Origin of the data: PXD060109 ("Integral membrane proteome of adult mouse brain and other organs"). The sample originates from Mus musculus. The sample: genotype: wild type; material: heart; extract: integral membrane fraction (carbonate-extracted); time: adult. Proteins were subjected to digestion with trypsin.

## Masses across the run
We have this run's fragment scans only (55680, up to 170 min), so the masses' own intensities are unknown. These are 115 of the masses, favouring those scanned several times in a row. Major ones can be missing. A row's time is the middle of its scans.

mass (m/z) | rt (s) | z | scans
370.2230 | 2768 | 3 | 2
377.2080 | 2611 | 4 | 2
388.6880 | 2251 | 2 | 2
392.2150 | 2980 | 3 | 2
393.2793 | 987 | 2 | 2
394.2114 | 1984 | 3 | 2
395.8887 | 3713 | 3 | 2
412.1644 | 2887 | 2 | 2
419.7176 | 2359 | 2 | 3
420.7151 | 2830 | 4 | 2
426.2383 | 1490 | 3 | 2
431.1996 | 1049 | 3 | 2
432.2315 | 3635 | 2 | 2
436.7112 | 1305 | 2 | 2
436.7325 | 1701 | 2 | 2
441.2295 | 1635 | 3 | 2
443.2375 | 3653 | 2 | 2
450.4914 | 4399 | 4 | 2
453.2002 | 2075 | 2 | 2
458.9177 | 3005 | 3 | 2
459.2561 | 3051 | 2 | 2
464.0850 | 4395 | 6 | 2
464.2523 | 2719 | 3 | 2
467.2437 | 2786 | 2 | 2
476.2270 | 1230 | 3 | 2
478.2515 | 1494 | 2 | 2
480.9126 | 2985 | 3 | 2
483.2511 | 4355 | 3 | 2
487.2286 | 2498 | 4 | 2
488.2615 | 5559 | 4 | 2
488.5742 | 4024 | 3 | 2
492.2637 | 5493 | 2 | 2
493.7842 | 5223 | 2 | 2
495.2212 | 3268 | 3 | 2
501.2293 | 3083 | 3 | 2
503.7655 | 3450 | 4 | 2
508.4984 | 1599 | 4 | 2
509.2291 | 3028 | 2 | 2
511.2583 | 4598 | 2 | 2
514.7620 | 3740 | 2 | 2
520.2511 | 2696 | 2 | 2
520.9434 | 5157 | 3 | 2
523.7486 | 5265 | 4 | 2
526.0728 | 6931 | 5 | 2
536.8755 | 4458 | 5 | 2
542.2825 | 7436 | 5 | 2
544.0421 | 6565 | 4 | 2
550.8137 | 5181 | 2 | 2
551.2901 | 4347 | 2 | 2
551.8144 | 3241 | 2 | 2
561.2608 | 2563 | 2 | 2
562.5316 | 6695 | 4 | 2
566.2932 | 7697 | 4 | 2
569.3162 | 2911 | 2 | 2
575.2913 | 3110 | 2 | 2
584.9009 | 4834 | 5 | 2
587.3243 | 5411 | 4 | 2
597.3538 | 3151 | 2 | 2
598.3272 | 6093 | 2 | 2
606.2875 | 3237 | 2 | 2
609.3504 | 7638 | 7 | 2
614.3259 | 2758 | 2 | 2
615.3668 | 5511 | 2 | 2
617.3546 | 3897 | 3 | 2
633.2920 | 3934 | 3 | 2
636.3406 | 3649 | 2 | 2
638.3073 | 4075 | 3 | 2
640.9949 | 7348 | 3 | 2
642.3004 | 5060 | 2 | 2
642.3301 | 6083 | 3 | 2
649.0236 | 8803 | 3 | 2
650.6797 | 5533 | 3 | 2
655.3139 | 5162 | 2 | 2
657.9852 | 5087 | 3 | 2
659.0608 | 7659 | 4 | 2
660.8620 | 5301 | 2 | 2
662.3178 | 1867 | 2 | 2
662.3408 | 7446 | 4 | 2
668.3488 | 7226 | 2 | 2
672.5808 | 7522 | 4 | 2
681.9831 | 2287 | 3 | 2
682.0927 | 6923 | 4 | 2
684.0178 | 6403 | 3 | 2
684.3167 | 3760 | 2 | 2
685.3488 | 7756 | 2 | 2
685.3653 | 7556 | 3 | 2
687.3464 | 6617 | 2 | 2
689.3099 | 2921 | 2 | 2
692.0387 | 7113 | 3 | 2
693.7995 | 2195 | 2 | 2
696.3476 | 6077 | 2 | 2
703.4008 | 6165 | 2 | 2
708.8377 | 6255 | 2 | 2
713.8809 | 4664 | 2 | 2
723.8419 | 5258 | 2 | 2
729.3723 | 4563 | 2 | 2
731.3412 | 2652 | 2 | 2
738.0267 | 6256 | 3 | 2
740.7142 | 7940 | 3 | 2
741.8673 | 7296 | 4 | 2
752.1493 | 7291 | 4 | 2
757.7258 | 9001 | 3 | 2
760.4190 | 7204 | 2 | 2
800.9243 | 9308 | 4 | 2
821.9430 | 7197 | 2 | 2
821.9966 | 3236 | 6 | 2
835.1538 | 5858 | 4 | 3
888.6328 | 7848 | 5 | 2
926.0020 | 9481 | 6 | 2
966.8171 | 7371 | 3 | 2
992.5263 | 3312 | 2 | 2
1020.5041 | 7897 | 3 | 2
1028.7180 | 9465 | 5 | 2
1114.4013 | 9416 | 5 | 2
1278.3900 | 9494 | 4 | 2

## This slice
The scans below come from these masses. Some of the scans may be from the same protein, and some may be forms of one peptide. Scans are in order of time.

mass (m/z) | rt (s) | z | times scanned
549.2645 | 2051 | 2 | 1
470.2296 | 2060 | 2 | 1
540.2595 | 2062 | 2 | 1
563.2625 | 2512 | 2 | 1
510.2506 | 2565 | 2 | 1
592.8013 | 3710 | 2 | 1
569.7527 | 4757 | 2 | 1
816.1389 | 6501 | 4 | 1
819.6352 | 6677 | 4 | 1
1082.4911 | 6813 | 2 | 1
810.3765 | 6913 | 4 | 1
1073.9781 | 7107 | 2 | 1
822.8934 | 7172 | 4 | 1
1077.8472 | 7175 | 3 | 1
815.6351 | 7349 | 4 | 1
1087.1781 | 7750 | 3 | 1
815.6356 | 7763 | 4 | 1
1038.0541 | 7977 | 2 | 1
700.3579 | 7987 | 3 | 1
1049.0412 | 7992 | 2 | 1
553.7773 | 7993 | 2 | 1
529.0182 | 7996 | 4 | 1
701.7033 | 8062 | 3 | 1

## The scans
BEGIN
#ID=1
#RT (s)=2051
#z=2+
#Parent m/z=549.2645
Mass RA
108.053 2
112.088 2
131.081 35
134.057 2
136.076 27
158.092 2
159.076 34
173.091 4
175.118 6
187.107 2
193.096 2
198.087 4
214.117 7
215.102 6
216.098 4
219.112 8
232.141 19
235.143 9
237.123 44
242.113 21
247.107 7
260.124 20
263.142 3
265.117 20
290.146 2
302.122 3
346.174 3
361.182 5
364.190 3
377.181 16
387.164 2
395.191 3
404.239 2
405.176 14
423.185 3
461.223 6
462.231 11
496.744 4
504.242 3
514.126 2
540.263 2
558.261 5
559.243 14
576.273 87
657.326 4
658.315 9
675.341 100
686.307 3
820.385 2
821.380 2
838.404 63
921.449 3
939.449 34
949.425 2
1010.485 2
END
Suggested sequence: SATYVNTEGR
P(correct): 99%
Protein: NADH-ubiquinone oxidoreductase 75 kDa subunit, mitochondrial (Ndufs1, Q91VD9)
Peaks accounted for:
112.09 → immonium R-NH3
131.08 → a2
136.08 → immonium Y
158.09 → y1-NH3
159.08 → b2
173.09 → AT internal
175.12 → y1
198.09 → NT-H2O internal
214.12 → VN internal
216.10 → NT internal
232.14 → y2
237.12 → TY-CO internal
242.11 → b3-H2O
247.11 → TY-H2O internal
260.12 → b3
265.12 → TY internal
361.18 → y3
377.18 → YVN internal
395.19 → a4
405.18 → b4-H2O
423.19 → b4
461.22 → y8-H2O++
462.23 → y4
496.74 → y9-H2O++
504.24 → b5-H2O
540.26 → precursor-H2O++
558.26 → y5-H2O
559.24 → y5-NH3
576.27 → y5
657.33 → y6-H2O
658.32 → y6-NH3
675.34 → y6
820.39 → y7-H2O
821.38 → y7-NH3
838.40 → y7
921.45 → y8-H2O
939.45 → y8
1010.49 → y9

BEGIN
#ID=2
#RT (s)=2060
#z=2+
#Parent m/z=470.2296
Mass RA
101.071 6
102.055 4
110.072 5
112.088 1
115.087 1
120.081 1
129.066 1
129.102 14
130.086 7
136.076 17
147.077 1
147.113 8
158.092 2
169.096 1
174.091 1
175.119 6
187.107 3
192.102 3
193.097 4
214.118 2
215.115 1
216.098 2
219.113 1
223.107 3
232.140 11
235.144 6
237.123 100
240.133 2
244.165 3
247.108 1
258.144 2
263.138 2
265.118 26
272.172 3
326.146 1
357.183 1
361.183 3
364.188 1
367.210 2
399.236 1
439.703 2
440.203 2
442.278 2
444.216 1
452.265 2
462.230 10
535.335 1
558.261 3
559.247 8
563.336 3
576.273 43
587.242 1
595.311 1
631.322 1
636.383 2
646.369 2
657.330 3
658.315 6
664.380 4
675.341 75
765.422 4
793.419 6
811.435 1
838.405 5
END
Compared with scan 1, the neutral mass is about 158.07 Da lighter. Shared peaks include scan 1's y1, y2, y3, y4, y5, y6 and y7. Shifted by that mass: scan 1's b4 to 265.12 (b2 here).
Suggested sequence: TYVNTEGR
P(correct): 99%
Protein: NADH-ubiquinone oxidoreductase 75 kDa subunit, mitochondrial (Ndufs1, Q91VD9)
Peaks accounted for:
102.06 → immonium E
112.09 → immonium R-NH3
136.08 → immonium Y
158.09 → y1-NH3
175.12 → y1
214.12 → VN internal
215.12 → y2-NH3
216.10 → NT internal
223.11 → y4-NH3++
232.14 → y2
235.14 → YV-CO internal
237.12 → a2
247.11 → b2-H2O
263.14 → YV internal
265.12 → b2
361.18 → y3
364.19 → b3
444.22 → y4-H2O
462.23 → y4
558.26 → y5-H2O
559.25 → y5-NH3
576.27 → y5
657.33 → y6-H2O
658.32 → y6-NH3
675.34 → y6
838.41 → y7

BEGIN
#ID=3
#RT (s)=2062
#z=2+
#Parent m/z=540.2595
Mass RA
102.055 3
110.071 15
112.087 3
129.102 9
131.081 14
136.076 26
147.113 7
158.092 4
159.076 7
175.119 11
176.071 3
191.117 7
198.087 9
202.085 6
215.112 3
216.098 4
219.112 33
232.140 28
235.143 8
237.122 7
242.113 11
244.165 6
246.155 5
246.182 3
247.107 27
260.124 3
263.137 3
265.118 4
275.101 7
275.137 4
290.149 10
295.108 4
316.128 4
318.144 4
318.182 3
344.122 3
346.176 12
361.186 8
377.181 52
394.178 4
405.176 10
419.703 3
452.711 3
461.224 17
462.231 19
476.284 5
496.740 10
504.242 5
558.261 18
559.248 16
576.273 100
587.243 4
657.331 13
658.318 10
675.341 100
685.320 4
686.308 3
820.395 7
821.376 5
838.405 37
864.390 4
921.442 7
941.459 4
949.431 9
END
Relative to scan 1, the neutral mass is about 18.01 Da lighter. The peaks in common include that scan's b2, y1, y2, y3, y4, y5, y6 and y7. Moved by the same mass: scan 1's b3 to 242.11, b4 to 405.18, y8 to 921.44.
Suggested sequence: SAT[Dehydrated]YVNTEGR
P(correct): 90%
Protein: NADH-ubiquinone oxidoreductase 75 kDa subunit, mitochondrial (Ndufs1, Q91VD9)
Peaks accounted for:
102.06 → immonium E
112.09 → immonium R-NH3
131.08 → a2
136.08 → immonium Y
158.09 → y1-NH3
159.08 → b2
175.12 → y1
198.09 → NT-H2O internal
215.11 → y2-NH3
216.10 → NT internal
219.11 → T[Dehydrated]Y-CO internal
232.14 → y2
235.14 → YV-CO internal
242.11 → b3
247.11 → T[Dehydrated]Y internal
263.14 → YV internal
318.14 → AT[Dehydrated]Y internal
346.18 → T[Dehydrated]YV internal
361.19 → y3
377.18 → a4
405.18 → b4
419.70 → y7++
452.71 → y8-NH3++
461.22 → y8++
462.23 → y4
496.74 → y9++
504.24 → b5
558.26 → y5-H2O
559.25 → y5-NH3
576.27 → y5
657.33 → y6-H2O
658.32 → y6-NH3
675.34 → y6
820.40 → y7-H2O
821.38 → y7-NH3
838.41 → y7
921.44 → y8

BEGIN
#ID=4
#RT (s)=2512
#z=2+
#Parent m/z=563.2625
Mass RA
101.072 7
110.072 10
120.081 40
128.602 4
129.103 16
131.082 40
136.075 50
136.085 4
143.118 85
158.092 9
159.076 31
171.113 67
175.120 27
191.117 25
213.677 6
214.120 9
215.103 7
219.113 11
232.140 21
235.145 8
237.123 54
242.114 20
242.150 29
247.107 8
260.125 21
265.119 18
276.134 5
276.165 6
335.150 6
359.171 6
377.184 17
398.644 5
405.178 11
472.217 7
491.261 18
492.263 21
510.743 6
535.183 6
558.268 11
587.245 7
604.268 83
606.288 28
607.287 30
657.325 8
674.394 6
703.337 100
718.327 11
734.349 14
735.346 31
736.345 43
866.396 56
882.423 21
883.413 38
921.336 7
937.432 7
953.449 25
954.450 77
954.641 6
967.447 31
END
Compared with scan 1, the neutral mass is about 28.00 Da heavier. Recurring here: scan 1's b2, b3, y1 and y2. Moved by the same mass: that scan's y5 to 604.27, y6 to 703.34, y7 to 866.40, y8 to 967.45.
Suggested sequence: SATYVNT[Formyl]EGR
P(correct): 85%
Protein: NADH-ubiquinone oxidoreductase 75 kDa subunit, mitochondrial (Ndufs1, Q91VD9)
Peaks accounted for:
131.08 → a2
136.08 → immonium Y
158.09 → y1-NH3
159.08 → b2
175.12 → y1
232.14 → y2
242.11 → b3-H2O
260.13 → b3
377.18 → YVN internal
405.18 → b4-H2O
472.22 → y4-H2O
510.74 → y9-H2O++
587.25 → y5-NH3
604.27 → y5
703.34 → y6
866.40 → y7
967.45 → y8

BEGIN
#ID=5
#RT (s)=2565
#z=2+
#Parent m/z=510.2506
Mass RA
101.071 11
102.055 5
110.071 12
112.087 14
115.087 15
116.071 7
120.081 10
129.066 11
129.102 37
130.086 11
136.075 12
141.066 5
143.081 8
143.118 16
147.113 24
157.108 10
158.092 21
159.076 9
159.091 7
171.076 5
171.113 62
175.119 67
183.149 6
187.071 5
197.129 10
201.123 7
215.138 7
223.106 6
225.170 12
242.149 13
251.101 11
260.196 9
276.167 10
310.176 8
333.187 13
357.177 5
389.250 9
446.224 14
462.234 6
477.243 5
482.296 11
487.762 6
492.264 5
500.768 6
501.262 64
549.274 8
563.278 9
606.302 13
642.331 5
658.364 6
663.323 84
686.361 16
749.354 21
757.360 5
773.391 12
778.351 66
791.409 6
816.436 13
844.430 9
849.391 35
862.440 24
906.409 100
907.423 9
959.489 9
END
Suggested sequence: LGADGGC[Carbamidomethyl]ITR
P(correct): 99%
Protein: NADH-ubiquinone oxidoreductase 75 kDa subunit, mitochondrial (Ndufs1, Q91VD9)
Peaks accounted for:
101.07 → GA-CO internal
112.09 → immonium R-NH3
129.07 → GA internal
143.12 → a2
157.11 → y1-H2O
158.09 → y1-NH3
159.08 → AD-CO internal
171.11 → b2
175.12 → y1
187.07 → AD internal
197.13 → IT-H2O internal
215.14 → IT internal
242.15 → b3
276.17 → y2
357.18 → b4
389.25 → y3
606.30 → y5
663.32 → y6
778.35 → y7
849.39 → y8
906.41 → y9

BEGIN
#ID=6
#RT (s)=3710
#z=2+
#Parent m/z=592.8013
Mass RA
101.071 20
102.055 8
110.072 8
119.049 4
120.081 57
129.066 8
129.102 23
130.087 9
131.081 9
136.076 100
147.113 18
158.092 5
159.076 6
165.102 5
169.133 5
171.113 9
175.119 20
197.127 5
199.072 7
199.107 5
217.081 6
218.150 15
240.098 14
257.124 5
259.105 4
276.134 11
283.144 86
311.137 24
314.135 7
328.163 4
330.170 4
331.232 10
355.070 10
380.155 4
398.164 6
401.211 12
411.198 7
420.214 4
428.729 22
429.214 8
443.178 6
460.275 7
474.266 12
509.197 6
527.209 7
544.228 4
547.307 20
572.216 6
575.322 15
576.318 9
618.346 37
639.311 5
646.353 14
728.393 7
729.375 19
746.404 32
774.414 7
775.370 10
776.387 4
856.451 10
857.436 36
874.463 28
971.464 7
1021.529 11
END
Suggested sequence: YFQQASELAK
P(correct): 99%
Protein: NADH-ubiquinone oxidoreductase 75 kDa subunit, mitochondrial (Ndufs1, Q91VD9)
Peaks accounted for:
101.07 → immonium Q
102.06 → immonium E
120.08 → immonium F
129.10 → y1-H2O
130.09 → y1-NH3
131.08 → AS-CO internal
136.08 → immonium Y
147.11 → y1
159.08 → AS internal
199.07 → SE-H2O internal
217.08 → SE internal
218.15 → y2
257.12 → QQ internal
276.13 → FQ internal
283.14 → a2
311.14 → b2
328.16 → QQA internal
331.23 → y3
411.20 → a3
428.73 → y8-H2O++
460.28 → y4
547.31 → y5
618.35 → y6
728.39 → y7-H2O
729.38 → y7-NH3
746.40 → y7
856.45 → y8-H2O
857.44 → y8-NH3
874.46 → y8
1021.53 → y9

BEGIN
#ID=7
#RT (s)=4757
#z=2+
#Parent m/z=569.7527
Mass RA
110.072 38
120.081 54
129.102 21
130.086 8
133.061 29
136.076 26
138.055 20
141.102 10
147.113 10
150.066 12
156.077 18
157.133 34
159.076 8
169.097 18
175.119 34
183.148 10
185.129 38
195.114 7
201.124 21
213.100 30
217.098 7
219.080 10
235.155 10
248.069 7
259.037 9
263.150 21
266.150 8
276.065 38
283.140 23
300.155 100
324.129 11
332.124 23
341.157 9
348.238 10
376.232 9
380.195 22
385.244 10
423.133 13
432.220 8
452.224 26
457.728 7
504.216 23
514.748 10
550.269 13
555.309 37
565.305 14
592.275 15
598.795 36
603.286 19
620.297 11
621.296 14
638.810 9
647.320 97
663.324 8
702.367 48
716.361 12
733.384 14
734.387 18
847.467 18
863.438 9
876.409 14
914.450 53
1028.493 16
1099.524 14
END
Suggested sequence: DC[Carbamidomethyl]FIVYQGH
P(correct): 99%
Protein: NADH-ubiquinone oxidoreductase 75 kDa subunit, mitochondrial (Ndufs1, Q91VD9)
Peaks accounted for:
110.07 → immonium H
120.08 → immonium F
136.08 → immonium Y
156.08 → y1
213.10 → y2
248.07 → a2
276.07 → b2
324.13 → y3-NH3
341.16 → y3
423.13 → b3
432.22 → y7++
504.22 → y4
603.29 → y5
716.36 → y6
863.44 → y7

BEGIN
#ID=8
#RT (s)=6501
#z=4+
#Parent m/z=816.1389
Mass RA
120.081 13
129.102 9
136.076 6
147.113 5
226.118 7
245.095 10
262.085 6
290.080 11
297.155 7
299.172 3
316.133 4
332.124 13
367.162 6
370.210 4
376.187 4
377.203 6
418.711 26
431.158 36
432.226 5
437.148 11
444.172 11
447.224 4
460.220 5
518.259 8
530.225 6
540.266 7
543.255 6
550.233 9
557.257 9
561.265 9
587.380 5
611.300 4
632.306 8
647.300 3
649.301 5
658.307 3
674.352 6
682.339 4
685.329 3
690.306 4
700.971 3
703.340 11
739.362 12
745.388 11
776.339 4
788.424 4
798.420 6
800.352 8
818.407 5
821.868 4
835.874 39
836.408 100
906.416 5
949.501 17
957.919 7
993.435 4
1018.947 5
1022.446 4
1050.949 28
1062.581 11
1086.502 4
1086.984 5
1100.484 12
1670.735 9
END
Suggested sequence: unassigned

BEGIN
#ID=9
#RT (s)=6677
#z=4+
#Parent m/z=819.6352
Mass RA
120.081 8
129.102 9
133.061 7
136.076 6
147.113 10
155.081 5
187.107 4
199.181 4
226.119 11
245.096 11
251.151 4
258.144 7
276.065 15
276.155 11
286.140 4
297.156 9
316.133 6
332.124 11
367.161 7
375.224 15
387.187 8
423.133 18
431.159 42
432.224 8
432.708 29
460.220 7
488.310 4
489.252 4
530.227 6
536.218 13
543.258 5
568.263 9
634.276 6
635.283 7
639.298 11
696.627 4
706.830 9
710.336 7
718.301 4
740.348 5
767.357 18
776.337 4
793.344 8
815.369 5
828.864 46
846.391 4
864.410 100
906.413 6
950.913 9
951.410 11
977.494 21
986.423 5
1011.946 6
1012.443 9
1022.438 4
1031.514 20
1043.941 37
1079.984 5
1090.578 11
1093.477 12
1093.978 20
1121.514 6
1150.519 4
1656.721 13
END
Suggested sequence: DC[Carbamidomethyl]FIVYQGHHGDVGAPM[Oxidation]ADVILPGAAYT[Formyl]EK
P(correct): 80%
Other possibilities: DC[Carbamidomethyl]FIVYQGHHGDVGAP[Oxidation]MADVILPGAAYT[Formyl]EK (10%)
The doubt is over which residue is modified.
Protein: NADH-ubiquinone oxidoreductase 75 kDa subunit, mitochondrial (Ndufs1, Q91VD9)
Fragments explained for the leading candidate:
120.08 → immonium F
129.10 → y1-H2O
136.08 → immonium Y
147.11 → y1
155.08 → PG internal
226.12 → GAP internal
245.10 → PM[Oxidation] internal
258.14 → y2-H2O
276.07 → b2
276.16 → y2
286.14 → ADV internal
297.16 → PGAA internal
316.13 → APM[Oxidation] internal
387.19 → y3-H2O
423.13 → b3
431.16 → PM[Oxidation]AD internal
432.71 → y8++
460.22 → PGAAY internal
489.25 → y9++
530.23 → PM[Oxidation]ADV internal
536.22 → b4
568.26 → y4
634.28 → b17+++
635.28 → b5
639.30 → y5
710.34 → y6
767.36 → y7
793.34 → b14++
815.37 → precursor-NH3++++
828.86 → b15++
846.39 → y8-H2O
864.41 → y8
950.91 → b17++
951.41 → b17++ isotope
977.49 → y9
986.42 → b18++
1043.94 → b19++
1090.58 → y10
1093.48 → b20++
1093.98 → b20++ isotope
1656.72 → b15

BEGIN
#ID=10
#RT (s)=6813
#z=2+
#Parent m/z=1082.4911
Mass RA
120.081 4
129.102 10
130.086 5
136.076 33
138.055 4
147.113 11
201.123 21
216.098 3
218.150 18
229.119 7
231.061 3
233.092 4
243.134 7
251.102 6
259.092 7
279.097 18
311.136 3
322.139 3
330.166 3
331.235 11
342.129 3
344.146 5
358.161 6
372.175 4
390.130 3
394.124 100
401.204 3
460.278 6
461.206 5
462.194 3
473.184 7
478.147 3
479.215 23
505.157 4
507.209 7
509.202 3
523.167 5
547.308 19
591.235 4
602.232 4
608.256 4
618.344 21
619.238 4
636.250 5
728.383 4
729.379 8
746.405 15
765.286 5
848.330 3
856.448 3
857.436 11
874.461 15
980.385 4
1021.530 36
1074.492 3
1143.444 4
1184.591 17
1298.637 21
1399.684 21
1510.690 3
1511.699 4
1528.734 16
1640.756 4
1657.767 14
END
Against scan 6, the neutral mass is about 979.38 Da heavier. The peaks in common include scan 6's y2, y3, y4, y5, y6, y7, y8 and y9.
Suggested sequence: YDDIEETNYFQQASELAK
P(correct): 99%
Protein: NADH-ubiquinone oxidoreductase 75 kDa subunit, mitochondrial (Ndufs1, Q91VD9)
Peaks accounted for:
120.08 → immonium F
129.10 → y1-H2O
130.09 → y1-NH3
136.08 → immonium Y
147.11 → y1
201.12 → y2-NH3
216.10 → TN internal
218.15 → y2
229.12 → DI internal
231.06 → DD internal
243.13 → IE internal
251.10 → a2
259.09 → EE internal
279.10 → b2
330.17 → SEL internal
331.24 → y3
344.15 → DDI internal
358.16 → DIE internal
372.18 → IEE internal
394.12 → b3
401.20 → ASEL internal
460.28 → y4
473.18 → DDIE internal
479.22 → a4
507.21 → b4
547.31 → y5
608.26 → a5
618.34 → y6
636.25 → b5
729.38 → y7-NH3
746.41 → y7
765.29 → b6
848.33 → b7-H2O
856.45 → y8-H2O
857.44 → y8-NH3
874.46 → y8
980.39 → b8
1021.53 → y9
1143.44 → b9
1184.59 → y10
1298.64 → y11
1399.68 → y12
1511.70 → y13-NH3
1528.73 → y13
1640.76 → y14-NH3
1657.77 → y14

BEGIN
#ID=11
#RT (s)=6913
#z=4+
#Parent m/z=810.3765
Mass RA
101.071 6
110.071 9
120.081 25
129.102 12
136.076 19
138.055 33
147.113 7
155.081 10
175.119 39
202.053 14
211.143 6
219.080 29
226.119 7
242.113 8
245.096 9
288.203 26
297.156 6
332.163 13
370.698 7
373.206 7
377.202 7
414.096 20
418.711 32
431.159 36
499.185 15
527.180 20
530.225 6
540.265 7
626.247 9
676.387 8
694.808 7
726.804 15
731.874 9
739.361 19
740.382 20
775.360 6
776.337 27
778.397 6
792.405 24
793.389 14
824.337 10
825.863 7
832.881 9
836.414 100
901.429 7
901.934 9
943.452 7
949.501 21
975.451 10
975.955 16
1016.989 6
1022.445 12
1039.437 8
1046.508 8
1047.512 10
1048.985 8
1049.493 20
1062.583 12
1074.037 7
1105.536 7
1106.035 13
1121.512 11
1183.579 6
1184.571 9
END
Suggested sequence: DC[Trioxidation]FIVYQGHHGDVGAPM[Oxidation]ADVILPGAAYTEK
P(correct): 35%
Protein: NADH-ubiquinone oxidoreductase 75 kDa subunit, mitochondrial (Ndufs1, Q91VD9), if the peptide is right
Peaks accounted for:
101.07 → immonium Q
110.07 → immonium H
120.08 → immonium F
129.10 → y1-H2O
136.08 → immonium Y
147.11 → y1
226.12 → GAP internal
297.16 → PGAA internal
377.20 → y3
414.10 → b3
418.71 → y8++
431.16 → PM[Oxidation]AD internal
499.19 → a4
527.18 → b4
530.23 → PM[Oxidation]ADV internal
540.27 → y4
626.25 → b5
739.36 → y7
836.41 → y8
949.50 → y9
1062.58 → y10

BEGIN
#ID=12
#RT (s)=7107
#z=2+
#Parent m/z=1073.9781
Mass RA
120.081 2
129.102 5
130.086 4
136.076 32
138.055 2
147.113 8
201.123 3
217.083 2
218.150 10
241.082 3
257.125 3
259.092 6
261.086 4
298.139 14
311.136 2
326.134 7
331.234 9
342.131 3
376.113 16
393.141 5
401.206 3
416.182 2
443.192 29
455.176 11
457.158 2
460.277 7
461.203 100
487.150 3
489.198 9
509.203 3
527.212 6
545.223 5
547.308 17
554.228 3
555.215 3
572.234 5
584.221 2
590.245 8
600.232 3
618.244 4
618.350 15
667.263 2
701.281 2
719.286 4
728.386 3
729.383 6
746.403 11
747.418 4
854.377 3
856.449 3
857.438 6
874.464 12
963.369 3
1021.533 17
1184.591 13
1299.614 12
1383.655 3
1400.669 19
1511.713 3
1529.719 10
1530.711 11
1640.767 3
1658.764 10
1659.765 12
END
Against scan 10, the neutral mass is about 17.03 Da lighter. Recurring here: that scan's y3, y4, y5, y6, y7, y8, y9 and y10. Shifted by that mass: that scan's b8 to 963.37, y13 to 1511.71, y14 to 1640.77.
Suggested sequence: YDDIEETN[Ammonia-loss]YFQQASELAK
P(correct): 70%
Protein: NADH-ubiquinone oxidoreductase 75 kDa subunit, mitochondrial (Ndufs1, Q91VD9), if the peptide is right
Peaks accounted for:
120.08 → immonium F
129.10 → y1-H2O
130.09 → y1-NH3
136.08 → immonium Y
147.11 → y1
201.12 → y2-NH3
218.15 → y2
261.09 → b2-H2O
331.23 → y3
376.11 → b3-H2O
401.21 → ASEL internal
457.16 → EETN[Ammonia-loss] internal
460.28 → y4
489.20 → b4-H2O
509.20 → TN[Ammonia-loss]YF internal
547.31 → y5
618.24 → b5-H2O
618.35 → y6
728.39 → y7-H2O
729.38 → y7-NH3
746.40 → y7
856.45 → y8-H2O
857.44 → y8-NH3
874.46 → y8
963.37 → b8
1021.53 → y9
1184.59 → y10
1511.71 → y13
1640.77 → y14

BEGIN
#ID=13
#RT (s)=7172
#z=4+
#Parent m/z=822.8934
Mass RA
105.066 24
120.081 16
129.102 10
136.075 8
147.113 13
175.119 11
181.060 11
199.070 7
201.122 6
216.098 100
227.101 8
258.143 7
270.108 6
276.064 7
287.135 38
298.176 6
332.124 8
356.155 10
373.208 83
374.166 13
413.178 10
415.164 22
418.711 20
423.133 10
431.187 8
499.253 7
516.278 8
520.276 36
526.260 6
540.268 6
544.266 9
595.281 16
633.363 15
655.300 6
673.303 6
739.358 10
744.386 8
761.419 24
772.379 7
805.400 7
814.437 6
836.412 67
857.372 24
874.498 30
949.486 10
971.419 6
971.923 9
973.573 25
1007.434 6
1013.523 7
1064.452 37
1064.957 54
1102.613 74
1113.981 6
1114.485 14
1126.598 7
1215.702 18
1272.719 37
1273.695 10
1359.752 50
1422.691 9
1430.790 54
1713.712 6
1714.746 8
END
Suggested sequence: DC[Carbamidomethyl]FIVYQGHH[Carbamidomethyl]GDVGAPMADVILPGAAYTEK
P(correct): 15%
Other possibilities: DC[Carbamidomethyl]FIVYQGH[Carbamidomethyl]HGDVGAPMADVILPGAAYTEK (15%)
The doubt is over which residue is modified.
Protein: NADH-ubiquinone oxidoreductase 75 kDa subunit, mitochondrial (Ndufs1, Q91VD9), if the peptide is right
Fragments explained for the leading candidate:
120.08 → immonium F
129.10 → y1-H2O
136.08 → immonium Y
147.11 → y1
258.14 → y2-H2O
276.06 → b2
415.16 → PMAD internal
418.71 → y8++
423.13 → b3
540.27 → y4
739.36 → y7
836.41 → y8
857.37 → b15++
949.49 → y9
971.42 → b17++
971.92 → b17++ isotope
1064.45 → b19++
1064.96 → b19++ isotope
1113.98 → b20++
1114.49 → b20++ isotope
1713.71 → b15

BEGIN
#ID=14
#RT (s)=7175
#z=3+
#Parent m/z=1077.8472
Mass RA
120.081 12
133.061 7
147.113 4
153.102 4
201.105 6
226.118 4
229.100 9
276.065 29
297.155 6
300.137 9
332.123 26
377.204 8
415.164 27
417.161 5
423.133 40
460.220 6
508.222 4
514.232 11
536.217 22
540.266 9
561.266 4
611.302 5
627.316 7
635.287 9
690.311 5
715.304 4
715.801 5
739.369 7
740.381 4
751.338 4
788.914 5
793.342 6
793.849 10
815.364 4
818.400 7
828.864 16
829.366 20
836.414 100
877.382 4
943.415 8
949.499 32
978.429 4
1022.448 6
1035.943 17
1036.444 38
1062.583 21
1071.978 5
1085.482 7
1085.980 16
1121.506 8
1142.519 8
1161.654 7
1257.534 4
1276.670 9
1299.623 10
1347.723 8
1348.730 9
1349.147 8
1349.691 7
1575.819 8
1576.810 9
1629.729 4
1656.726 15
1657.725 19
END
Suggested sequence: DC[Carbamidomethyl]FIVYQGHHGDVGAPMADVILPGAAYTEK
P(correct): 99%
Protein: NADH-ubiquinone oxidoreductase 75 kDa subunit, mitochondrial (Ndufs1, Q91VD9)
Peaks accounted for:
120.08 → immonium F
147.11 → y1
201.11 → PM-CO internal
226.12 → GAP internal
229.10 → PM internal
276.07 → b2
297.16 → y5-H2O++
300.14 → APM internal
377.20 → y3
415.16 → PMAD internal
423.13 → b3
460.22 → PGAAY internal
508.22 → a4
514.23 → PMADV internal
536.22 → b4
540.27 → y4
561.27 → PGAAYT internal
611.30 → y5
627.32 → PMADVI internal
635.29 → b5
715.30 → b12++
715.80 → b12++ isotope
739.37 → y7
793.34 → b14++
793.85 → b14++ isotope
818.40 → y8-H2O
828.86 → b15++
829.37 → b15++ isotope
836.41 → y8
877.38 → b16++
949.50 → y9
978.43 → b18++
1035.94 → b19++
1036.44 → b19++ isotope
1062.58 → y10
1085.48 → b20++
1085.98 → b20++ isotope
1161.65 → y11
1257.53 → b10
1276.67 → y12
1347.72 → y13
1348.73 → y13 isotope
1575.82 → y15
1576.81 → y15 isotope
1656.73 → b15
1657.73 → b15 isotope

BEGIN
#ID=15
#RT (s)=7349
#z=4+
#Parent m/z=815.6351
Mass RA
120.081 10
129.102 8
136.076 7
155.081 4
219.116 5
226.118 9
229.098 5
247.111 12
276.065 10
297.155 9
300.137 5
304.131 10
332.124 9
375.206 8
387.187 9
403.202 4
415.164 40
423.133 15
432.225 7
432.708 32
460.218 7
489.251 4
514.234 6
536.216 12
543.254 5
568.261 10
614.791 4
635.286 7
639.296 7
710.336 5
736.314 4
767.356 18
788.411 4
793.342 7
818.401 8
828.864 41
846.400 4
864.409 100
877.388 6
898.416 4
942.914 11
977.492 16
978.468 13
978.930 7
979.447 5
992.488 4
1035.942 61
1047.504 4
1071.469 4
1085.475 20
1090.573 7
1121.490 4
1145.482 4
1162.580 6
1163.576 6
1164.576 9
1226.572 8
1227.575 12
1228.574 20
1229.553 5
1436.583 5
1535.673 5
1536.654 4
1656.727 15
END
Compared with scan 14, the neutral mass is about 27.99 Da heavier. Shared peaks include scan 14's b4, b5, b14++, b15, b15++, b16++, b19++ and b20++. Shifted by that mass: scan 14's y4 to 568.26, y5 to 639.30, y7 to 767.36, y8 to 864.41, y9 to 977.49.
Suggested sequence: DC[Carbamidomethyl]FIVYQGHHGDVGAPMADVILPGAAYT[Formyl]EK
P(correct): 85%
Protein: NADH-ubiquinone oxidoreductase 75 kDa subunit, mitochondrial (Ndufs1, Q91VD9)
Peaks accounted for:
120.08 → immonium F
129.10 → y1-H2O
136.08 → immonium Y
155.08 → PG internal
226.12 → GAP internal
229.10 → PM internal
276.07 → b2
297.16 → PGAA internal
300.14 → APM internal
387.19 → y3-H2O
415.16 → PMAD internal
423.13 → b3
432.71 → y8++
460.22 → PGAAY internal
489.25 → y9++
514.23 → PMADV internal
536.22 → b4
568.26 → y4
635.29 → b5
639.30 → y5
710.34 → y6
767.36 → y7
793.34 → b14++
828.86 → b15++
846.40 → y8-H2O
864.41 → y8
877.39 → b16++
942.91 → b17++
977.49 → y9
1035.94 → b19++
1085.48 → b20++
1090.57 → y10
1656.73 → b15

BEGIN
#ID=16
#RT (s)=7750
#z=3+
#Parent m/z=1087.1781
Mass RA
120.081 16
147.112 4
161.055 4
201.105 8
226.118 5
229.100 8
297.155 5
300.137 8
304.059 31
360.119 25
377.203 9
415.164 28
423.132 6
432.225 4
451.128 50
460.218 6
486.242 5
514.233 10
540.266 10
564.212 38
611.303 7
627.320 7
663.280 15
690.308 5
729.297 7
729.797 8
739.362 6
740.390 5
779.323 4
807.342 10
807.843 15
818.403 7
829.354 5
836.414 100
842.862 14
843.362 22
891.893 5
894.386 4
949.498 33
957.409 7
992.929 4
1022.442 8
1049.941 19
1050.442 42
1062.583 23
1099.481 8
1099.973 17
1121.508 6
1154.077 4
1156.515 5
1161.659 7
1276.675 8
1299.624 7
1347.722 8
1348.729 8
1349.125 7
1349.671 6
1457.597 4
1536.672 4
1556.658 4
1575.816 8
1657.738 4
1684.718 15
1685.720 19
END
Relative to scan 14, this peptide measures about 27.99 Da heavier. The peaks in common include that scan's y7, y8, y9, y10, y11, y12, y13 and y15. Shifted by that mass, divided by the ion's charge: that scan's b2 to 304.06, b3 to 451.13, b4 to 564.21, b5 to 663.28, b12++ to 729.30.
Suggested sequence: [Formyl]-DC[Carbamidomethyl]FIVYQGHHGDVGAPMADVILPGAAYTEK
P(correct): 90%
Protein: NADH-ubiquinone oxidoreductase 75 kDa subunit, mitochondrial (Ndufs1, Q91VD9)
Peaks accounted for:
120.08 → immonium F
147.11 → y1
201.11 → PM-CO internal
226.12 → GAP internal
229.10 → PM internal
297.16 → PGAA internal
300.14 → APM internal
304.06 → b2
377.20 → y3
415.16 → PMAD internal
423.13 → a3
451.13 → b3
460.22 → PGAAY internal
514.23 → PMADV internal
540.27 → y4
564.21 → b4
611.30 → y5
627.32 → PMADVI internal
663.28 → b5
729.30 → b12++
729.80 → b12++ isotope
739.36 → y7
807.34 → b14++
807.84 → b14++ isotope
818.40 → y8-H2O
836.41 → y8
842.86 → b15++
843.36 → b15++ isotope
949.50 → y9
1049.94 → b19++
1050.44 → b19++ isotope
1062.58 → y10
1099.48 → b20++
1099.97 → b20++ isotope
1161.66 → y11
1276.68 → y12
1347.72 → y13
1348.73 → y13 isotope
1457.60 → b12
1556.66 → b13
1575.82 → y15
1684.72 → b15
1685.72 → b15 isotope

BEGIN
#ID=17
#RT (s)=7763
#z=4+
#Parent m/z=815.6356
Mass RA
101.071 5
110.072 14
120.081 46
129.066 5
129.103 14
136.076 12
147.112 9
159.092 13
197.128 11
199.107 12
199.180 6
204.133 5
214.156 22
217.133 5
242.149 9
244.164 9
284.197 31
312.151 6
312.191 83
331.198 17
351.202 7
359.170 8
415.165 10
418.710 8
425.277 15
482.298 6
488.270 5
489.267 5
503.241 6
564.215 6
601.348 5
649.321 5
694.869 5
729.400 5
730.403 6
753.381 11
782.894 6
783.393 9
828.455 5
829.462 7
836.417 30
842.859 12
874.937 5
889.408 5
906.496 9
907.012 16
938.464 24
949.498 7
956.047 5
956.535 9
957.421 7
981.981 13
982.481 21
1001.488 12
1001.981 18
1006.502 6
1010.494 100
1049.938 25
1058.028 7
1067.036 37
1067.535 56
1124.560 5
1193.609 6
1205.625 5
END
Same neutral mass and time as scan 16, whose b4, b15++, b19++, y8 and y9 are here too. So this is probably the same peptide, though this scan can't settle it alone.
Suggested sequence: no peptide assigned

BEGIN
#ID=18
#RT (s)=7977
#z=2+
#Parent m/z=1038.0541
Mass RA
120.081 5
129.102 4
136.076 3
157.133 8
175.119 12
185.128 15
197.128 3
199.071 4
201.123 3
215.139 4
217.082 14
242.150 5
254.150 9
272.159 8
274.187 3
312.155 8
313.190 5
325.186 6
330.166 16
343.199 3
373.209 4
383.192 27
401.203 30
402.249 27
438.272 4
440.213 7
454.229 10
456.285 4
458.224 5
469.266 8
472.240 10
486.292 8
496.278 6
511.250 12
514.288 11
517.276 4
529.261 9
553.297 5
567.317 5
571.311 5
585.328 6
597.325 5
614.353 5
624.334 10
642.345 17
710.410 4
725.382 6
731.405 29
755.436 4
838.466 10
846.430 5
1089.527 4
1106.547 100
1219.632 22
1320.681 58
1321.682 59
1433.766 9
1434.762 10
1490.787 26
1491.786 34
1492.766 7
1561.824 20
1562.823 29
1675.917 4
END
Suggested sequence: ALSEIAGITLPYDTLDQVR
P(correct): 99%
Protein: NADH-ubiquinone oxidoreductase 75 kDa subunit, mitochondrial (Ndufs1, Q91VD9)
Peaks accounted for:
136.08 → immonium Y
157.13 → a2
175.12 → y1
185.13 → b2
197.13 → IT-H2O internal
199.07 → SE-H2O internal
201.12 → LS internal
215.14 → IT internal
217.08 → SE internal
242.15 → IAG internal
254.15 → b3-H2O
272.16 → b3
274.19 → y2
312.16 → LSE-H2O internal
330.17 → LSE internal
343.20 → AGIT internal
373.21 → a4
383.19 → b4-H2O
401.20 → b4
402.25 → y3
458.22 → TLDQ internal
486.29 → a5
496.28 → b5-H2O
514.29 → b5
517.28 → y4
567.32 → b6-H2O
585.33 → b6
614.35 → a7
624.33 → b7-H2O
642.35 → b7
731.41 → y6
755.44 → b8
838.47 → b9-H2O
846.43 → y7
1089.53 → y9-NH3
1106.55 → y9
1219.63 → y10
1320.68 → y11
1321.68 → y11 isotope
1433.77 → y12
1434.76 → y12 isotope
1490.79 → y13
1491.79 → y13 isotope
1561.82 → y14
1562.82 → y14 isotope

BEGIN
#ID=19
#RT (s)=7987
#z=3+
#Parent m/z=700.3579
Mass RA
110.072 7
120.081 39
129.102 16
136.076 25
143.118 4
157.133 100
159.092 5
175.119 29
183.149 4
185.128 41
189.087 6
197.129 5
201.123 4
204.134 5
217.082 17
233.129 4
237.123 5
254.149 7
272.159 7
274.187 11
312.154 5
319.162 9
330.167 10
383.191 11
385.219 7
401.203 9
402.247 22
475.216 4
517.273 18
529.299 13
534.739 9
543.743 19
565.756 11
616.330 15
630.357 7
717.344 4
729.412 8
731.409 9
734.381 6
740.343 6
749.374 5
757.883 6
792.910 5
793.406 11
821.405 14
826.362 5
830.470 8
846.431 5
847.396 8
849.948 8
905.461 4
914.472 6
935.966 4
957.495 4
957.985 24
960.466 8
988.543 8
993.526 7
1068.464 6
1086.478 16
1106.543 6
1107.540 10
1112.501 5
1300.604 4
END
Suggested sequence: unidentified

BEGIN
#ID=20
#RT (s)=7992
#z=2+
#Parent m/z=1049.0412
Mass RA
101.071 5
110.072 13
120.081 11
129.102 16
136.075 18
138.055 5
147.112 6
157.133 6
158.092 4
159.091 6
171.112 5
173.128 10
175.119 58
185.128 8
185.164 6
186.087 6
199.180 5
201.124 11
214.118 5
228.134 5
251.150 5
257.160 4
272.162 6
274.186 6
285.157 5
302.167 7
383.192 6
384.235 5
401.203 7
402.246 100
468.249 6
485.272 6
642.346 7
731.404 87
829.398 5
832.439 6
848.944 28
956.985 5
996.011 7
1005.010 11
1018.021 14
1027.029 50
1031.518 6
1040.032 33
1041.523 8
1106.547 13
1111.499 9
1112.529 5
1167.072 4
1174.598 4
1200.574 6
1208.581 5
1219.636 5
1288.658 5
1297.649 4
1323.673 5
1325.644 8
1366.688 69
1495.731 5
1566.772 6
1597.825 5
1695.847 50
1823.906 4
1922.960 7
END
Suggested sequence: unknown

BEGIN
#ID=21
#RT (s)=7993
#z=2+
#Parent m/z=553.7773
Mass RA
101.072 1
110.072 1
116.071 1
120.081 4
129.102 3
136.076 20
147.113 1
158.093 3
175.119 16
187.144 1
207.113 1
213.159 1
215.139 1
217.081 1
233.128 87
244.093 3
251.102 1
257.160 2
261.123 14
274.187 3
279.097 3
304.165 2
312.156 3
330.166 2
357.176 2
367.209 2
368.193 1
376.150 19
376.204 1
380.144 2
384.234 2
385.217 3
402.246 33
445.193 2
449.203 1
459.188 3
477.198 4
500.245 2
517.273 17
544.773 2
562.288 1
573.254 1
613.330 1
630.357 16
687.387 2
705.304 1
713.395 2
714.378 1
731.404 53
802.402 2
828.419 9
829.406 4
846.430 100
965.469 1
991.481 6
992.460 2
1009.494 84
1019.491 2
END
Against scan 18, the neutral mass is about 968.55 Da lighter. Shared peaks include that scan's y1, y2, y3, y4, y6 and y7.
Suggested sequence: PYDTLDQVR
P(correct): 99%
Protein: NADH-ubiquinone oxidoreductase 75 kDa subunit, mitochondrial (Ndufs1, Q91VD9)
Peaks accounted for:
101.07 → immonium Q
136.08 → immonium Y
158.09 → y1-NH3
175.12 → y1
187.14 → TL-CO internal
215.14 → TL internal
217.08 → DT internal
233.13 → a2
244.09 → DQ internal
251.10 → YD-CO internal
257.16 → y2-NH3
261.12 → b2
274.19 → y2
279.10 → YD internal
312.16 → DTL-H2O internal
330.17 → DTL internal
357.18 → LDQ internal
376.15 → b3
380.14 → YDT internal
384.23 → y3-H2O
385.22 → y3-NH3
402.25 → y3
445.19 → DTLD internal
449.20 → a4
459.19 → b4-H2O
477.20 → b4
500.25 → y4-NH3
517.27 → y4
544.77 → precursor-H2O++
613.33 → y5-NH3
630.36 → y5
705.30 → b6
713.40 → y6-H2O
714.38 → y6-NH3
731.40 → y6
828.42 → y7-H2O
829.41 → y7-NH3
846.43 → y7
991.48 → y8-H2O
992.46 → y8-NH3
1009.49 → y8

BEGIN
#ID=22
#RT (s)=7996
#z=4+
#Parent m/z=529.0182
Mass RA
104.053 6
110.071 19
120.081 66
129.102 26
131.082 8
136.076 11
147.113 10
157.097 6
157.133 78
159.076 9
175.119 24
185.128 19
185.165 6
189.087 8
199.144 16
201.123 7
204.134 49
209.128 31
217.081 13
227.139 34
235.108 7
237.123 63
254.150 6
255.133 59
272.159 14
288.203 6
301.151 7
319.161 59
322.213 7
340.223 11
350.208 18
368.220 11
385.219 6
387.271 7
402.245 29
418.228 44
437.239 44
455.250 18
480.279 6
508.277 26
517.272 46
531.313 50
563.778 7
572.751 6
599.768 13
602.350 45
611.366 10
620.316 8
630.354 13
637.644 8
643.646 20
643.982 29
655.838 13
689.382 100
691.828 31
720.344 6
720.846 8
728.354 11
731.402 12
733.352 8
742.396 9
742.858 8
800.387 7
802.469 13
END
Compared with scan 18, the neutral mass is about 37.95 Da heavier. Recurring here: that scan's b2, b3, y1, y3, y4 and y6.
Suggested sequence: ALSEIAGITLPYDTLDQVR with a calcium ion in place of two protons (+37.947 Da); the site is not settled
P(correct): 90%
Protein: NADH-ubiquinone oxidoreductase 75 kDa subunit, mitochondrial (Ndufs1, Q91VD9)
Peaks accounted for:
136.08 → immonium Y
157.13 → a2
175.12 → y1
185.13 → b2
254.15 → b3-H2O
272.16 → b3
385.22 → y3-NH3
402.25 → y3
517.27 → y4
572.75 → y9++
630.35 → y5
731.40 → y6
800.39 → y14++

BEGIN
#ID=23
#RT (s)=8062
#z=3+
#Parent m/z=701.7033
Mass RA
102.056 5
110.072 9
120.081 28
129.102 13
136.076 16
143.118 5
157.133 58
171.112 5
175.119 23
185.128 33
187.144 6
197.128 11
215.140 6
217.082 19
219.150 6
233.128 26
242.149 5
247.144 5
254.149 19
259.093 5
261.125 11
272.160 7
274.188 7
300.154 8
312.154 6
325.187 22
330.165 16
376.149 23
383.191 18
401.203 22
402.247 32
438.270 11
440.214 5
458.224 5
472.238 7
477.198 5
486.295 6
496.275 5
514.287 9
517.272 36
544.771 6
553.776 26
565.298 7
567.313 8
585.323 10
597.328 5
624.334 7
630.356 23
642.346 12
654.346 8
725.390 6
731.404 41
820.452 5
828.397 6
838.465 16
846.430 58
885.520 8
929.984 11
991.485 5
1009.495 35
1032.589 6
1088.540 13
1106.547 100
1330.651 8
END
Compared with scan 18, the neutral mass is about 27.99 Da heavier. The peaks in common include that scan's b7, y1, y2, y3, y4, y6, y7 and y9.
Suggested sequence: ALSEIAGIT[Formyl]LPYDTLDQVR
P(correct): 65%
Protein: NADH-ubiquinone oxidoreductase 75 kDa subunit, mitochondrial (Ndufs1, Q91VD9), if the peptide is right
Peaks accounted for:
102.06 → immonium E
136.08 → immonium Y
143.12 → GI-CO internal
157.13 → a2
171.11 → GI internal
175.12 → y1
185.13 → b2
187.14 → TL-CO internal
197.13 → TL-H2O internal
215.14 → TL internal
217.08 → SE internal
233.13 → PY-CO internal
242.15 → IAG internal
254.15 → b3-H2O
261.13 → PY internal
272.16 → b3
274.19 → y2
300.15 → GIT[Formyl] internal
312.15 → LSE-H2O internal
330.17 → LSE internal
376.15 → PYD internal
383.19 → b4-H2O
401.20 → b4
402.25 → y3
458.22 → TLDQ internal
477.20 → PYDT internal
486.30 → a5
496.28 → b5-H2O
514.29 → b5
517.27 → y4
544.77 → y9-H2O++
553.78 → y9++
567.31 → b6-H2O
585.32 → b6
624.33 → b7-H2O
630.36 → y5
642.35 → b7
731.40 → y6
846.43 → y7
991.49 → y8-H2O
1009.50 → y8
1088.54 → y9-H2O
1106.55 → y9
1330.65 → y11-H2O

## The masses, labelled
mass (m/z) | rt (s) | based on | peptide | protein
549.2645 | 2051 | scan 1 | SATYVNTEGR | Ndufs1
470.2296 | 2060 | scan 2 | TYVNTEGR | Ndufs1
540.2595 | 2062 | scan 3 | SAT[Dehydrated]YVNTEGR | Ndufs1
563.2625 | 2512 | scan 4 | SATYVNT[Formyl]EGR | Ndufs1
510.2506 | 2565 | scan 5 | LGADGGC[Carbamidomethyl]ITR | Ndufs1
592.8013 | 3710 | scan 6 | YFQQASELAK | Ndufs1
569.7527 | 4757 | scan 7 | DC[Carbamidomethyl]FIVYQGH | Ndufs1
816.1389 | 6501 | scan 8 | no label | -
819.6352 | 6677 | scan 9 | DC[Carbamidomethyl]FIVYQGHHGDVGAPM[Oxidation]ADVILPGAAYT[Formyl]EK (site uncertain) | Ndufs1
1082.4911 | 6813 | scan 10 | YDDIEETNYFQQASELAK | Ndufs1
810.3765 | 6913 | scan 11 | DC[Trioxidation]FIVYQGHHGDVGAPM[Oxidation]ADVILPGAAYTEK (only a guess) | Ndufs1, if the peptide is right
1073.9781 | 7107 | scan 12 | YDDIEETN[Ammonia-loss]YFQQASELAK (uncertain) | Ndufs1, if the peptide is right
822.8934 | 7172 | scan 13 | DC[Carbamidomethyl]FIVYQGHH[Carbamidomethyl]GDVGAPMADVILPGAAYTEK (only a guess) | Ndufs1, if the peptide is right
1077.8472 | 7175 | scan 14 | DC[Carbamidomethyl]FIVYQGHHGDVGAPMADVILPGAAYTEK | Ndufs1
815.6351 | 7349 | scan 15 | DC[Carbamidomethyl]FIVYQGHHGDVGAPMADVILPGAAYT[Formyl]EK | Ndufs1
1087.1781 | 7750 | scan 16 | [Formyl]-DC[Carbamidomethyl]FIVYQGHHGDVGAPMADVILPGAAYTEK | Ndufs1
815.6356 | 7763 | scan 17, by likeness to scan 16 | [Formyl]-DC[Carbamidomethyl]FIVYQGHHGDVGAPMADVILPGAAYTEK | Ndufs1
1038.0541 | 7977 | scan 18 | ALSEIAGITLPYDTLDQVR | Ndufs1
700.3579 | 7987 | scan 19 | no label | -
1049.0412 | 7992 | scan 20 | no label | -
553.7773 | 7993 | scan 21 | PYDTLDQVR | Ndufs1
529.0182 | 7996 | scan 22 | ALSEIAGITLPYDTLDQVR and a calcium ion in place of two protons (+37.947 Da), position not fixed by the fragments | Ndufs1
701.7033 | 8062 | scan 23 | ALSEIAGIT[Formyl]LPYDTLDQVR (uncertain) | Ndufs1, if the peptide is right

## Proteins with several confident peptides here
- Scans 1, 2, 3, 4, 5, 6, 7, 9, 10, 14, 15, 16, 18, 21 and 22: 9 peptides of NADH-ubiquinone oxidoreductase 75 kDa subunit, mitochondrial (Ndufs1, Q91VD9). These scans cover residues 548-557, 563-602, 625-643 and 656-673 of its 727 residues. Scans 11, 12, 13 and 23 may belong here too.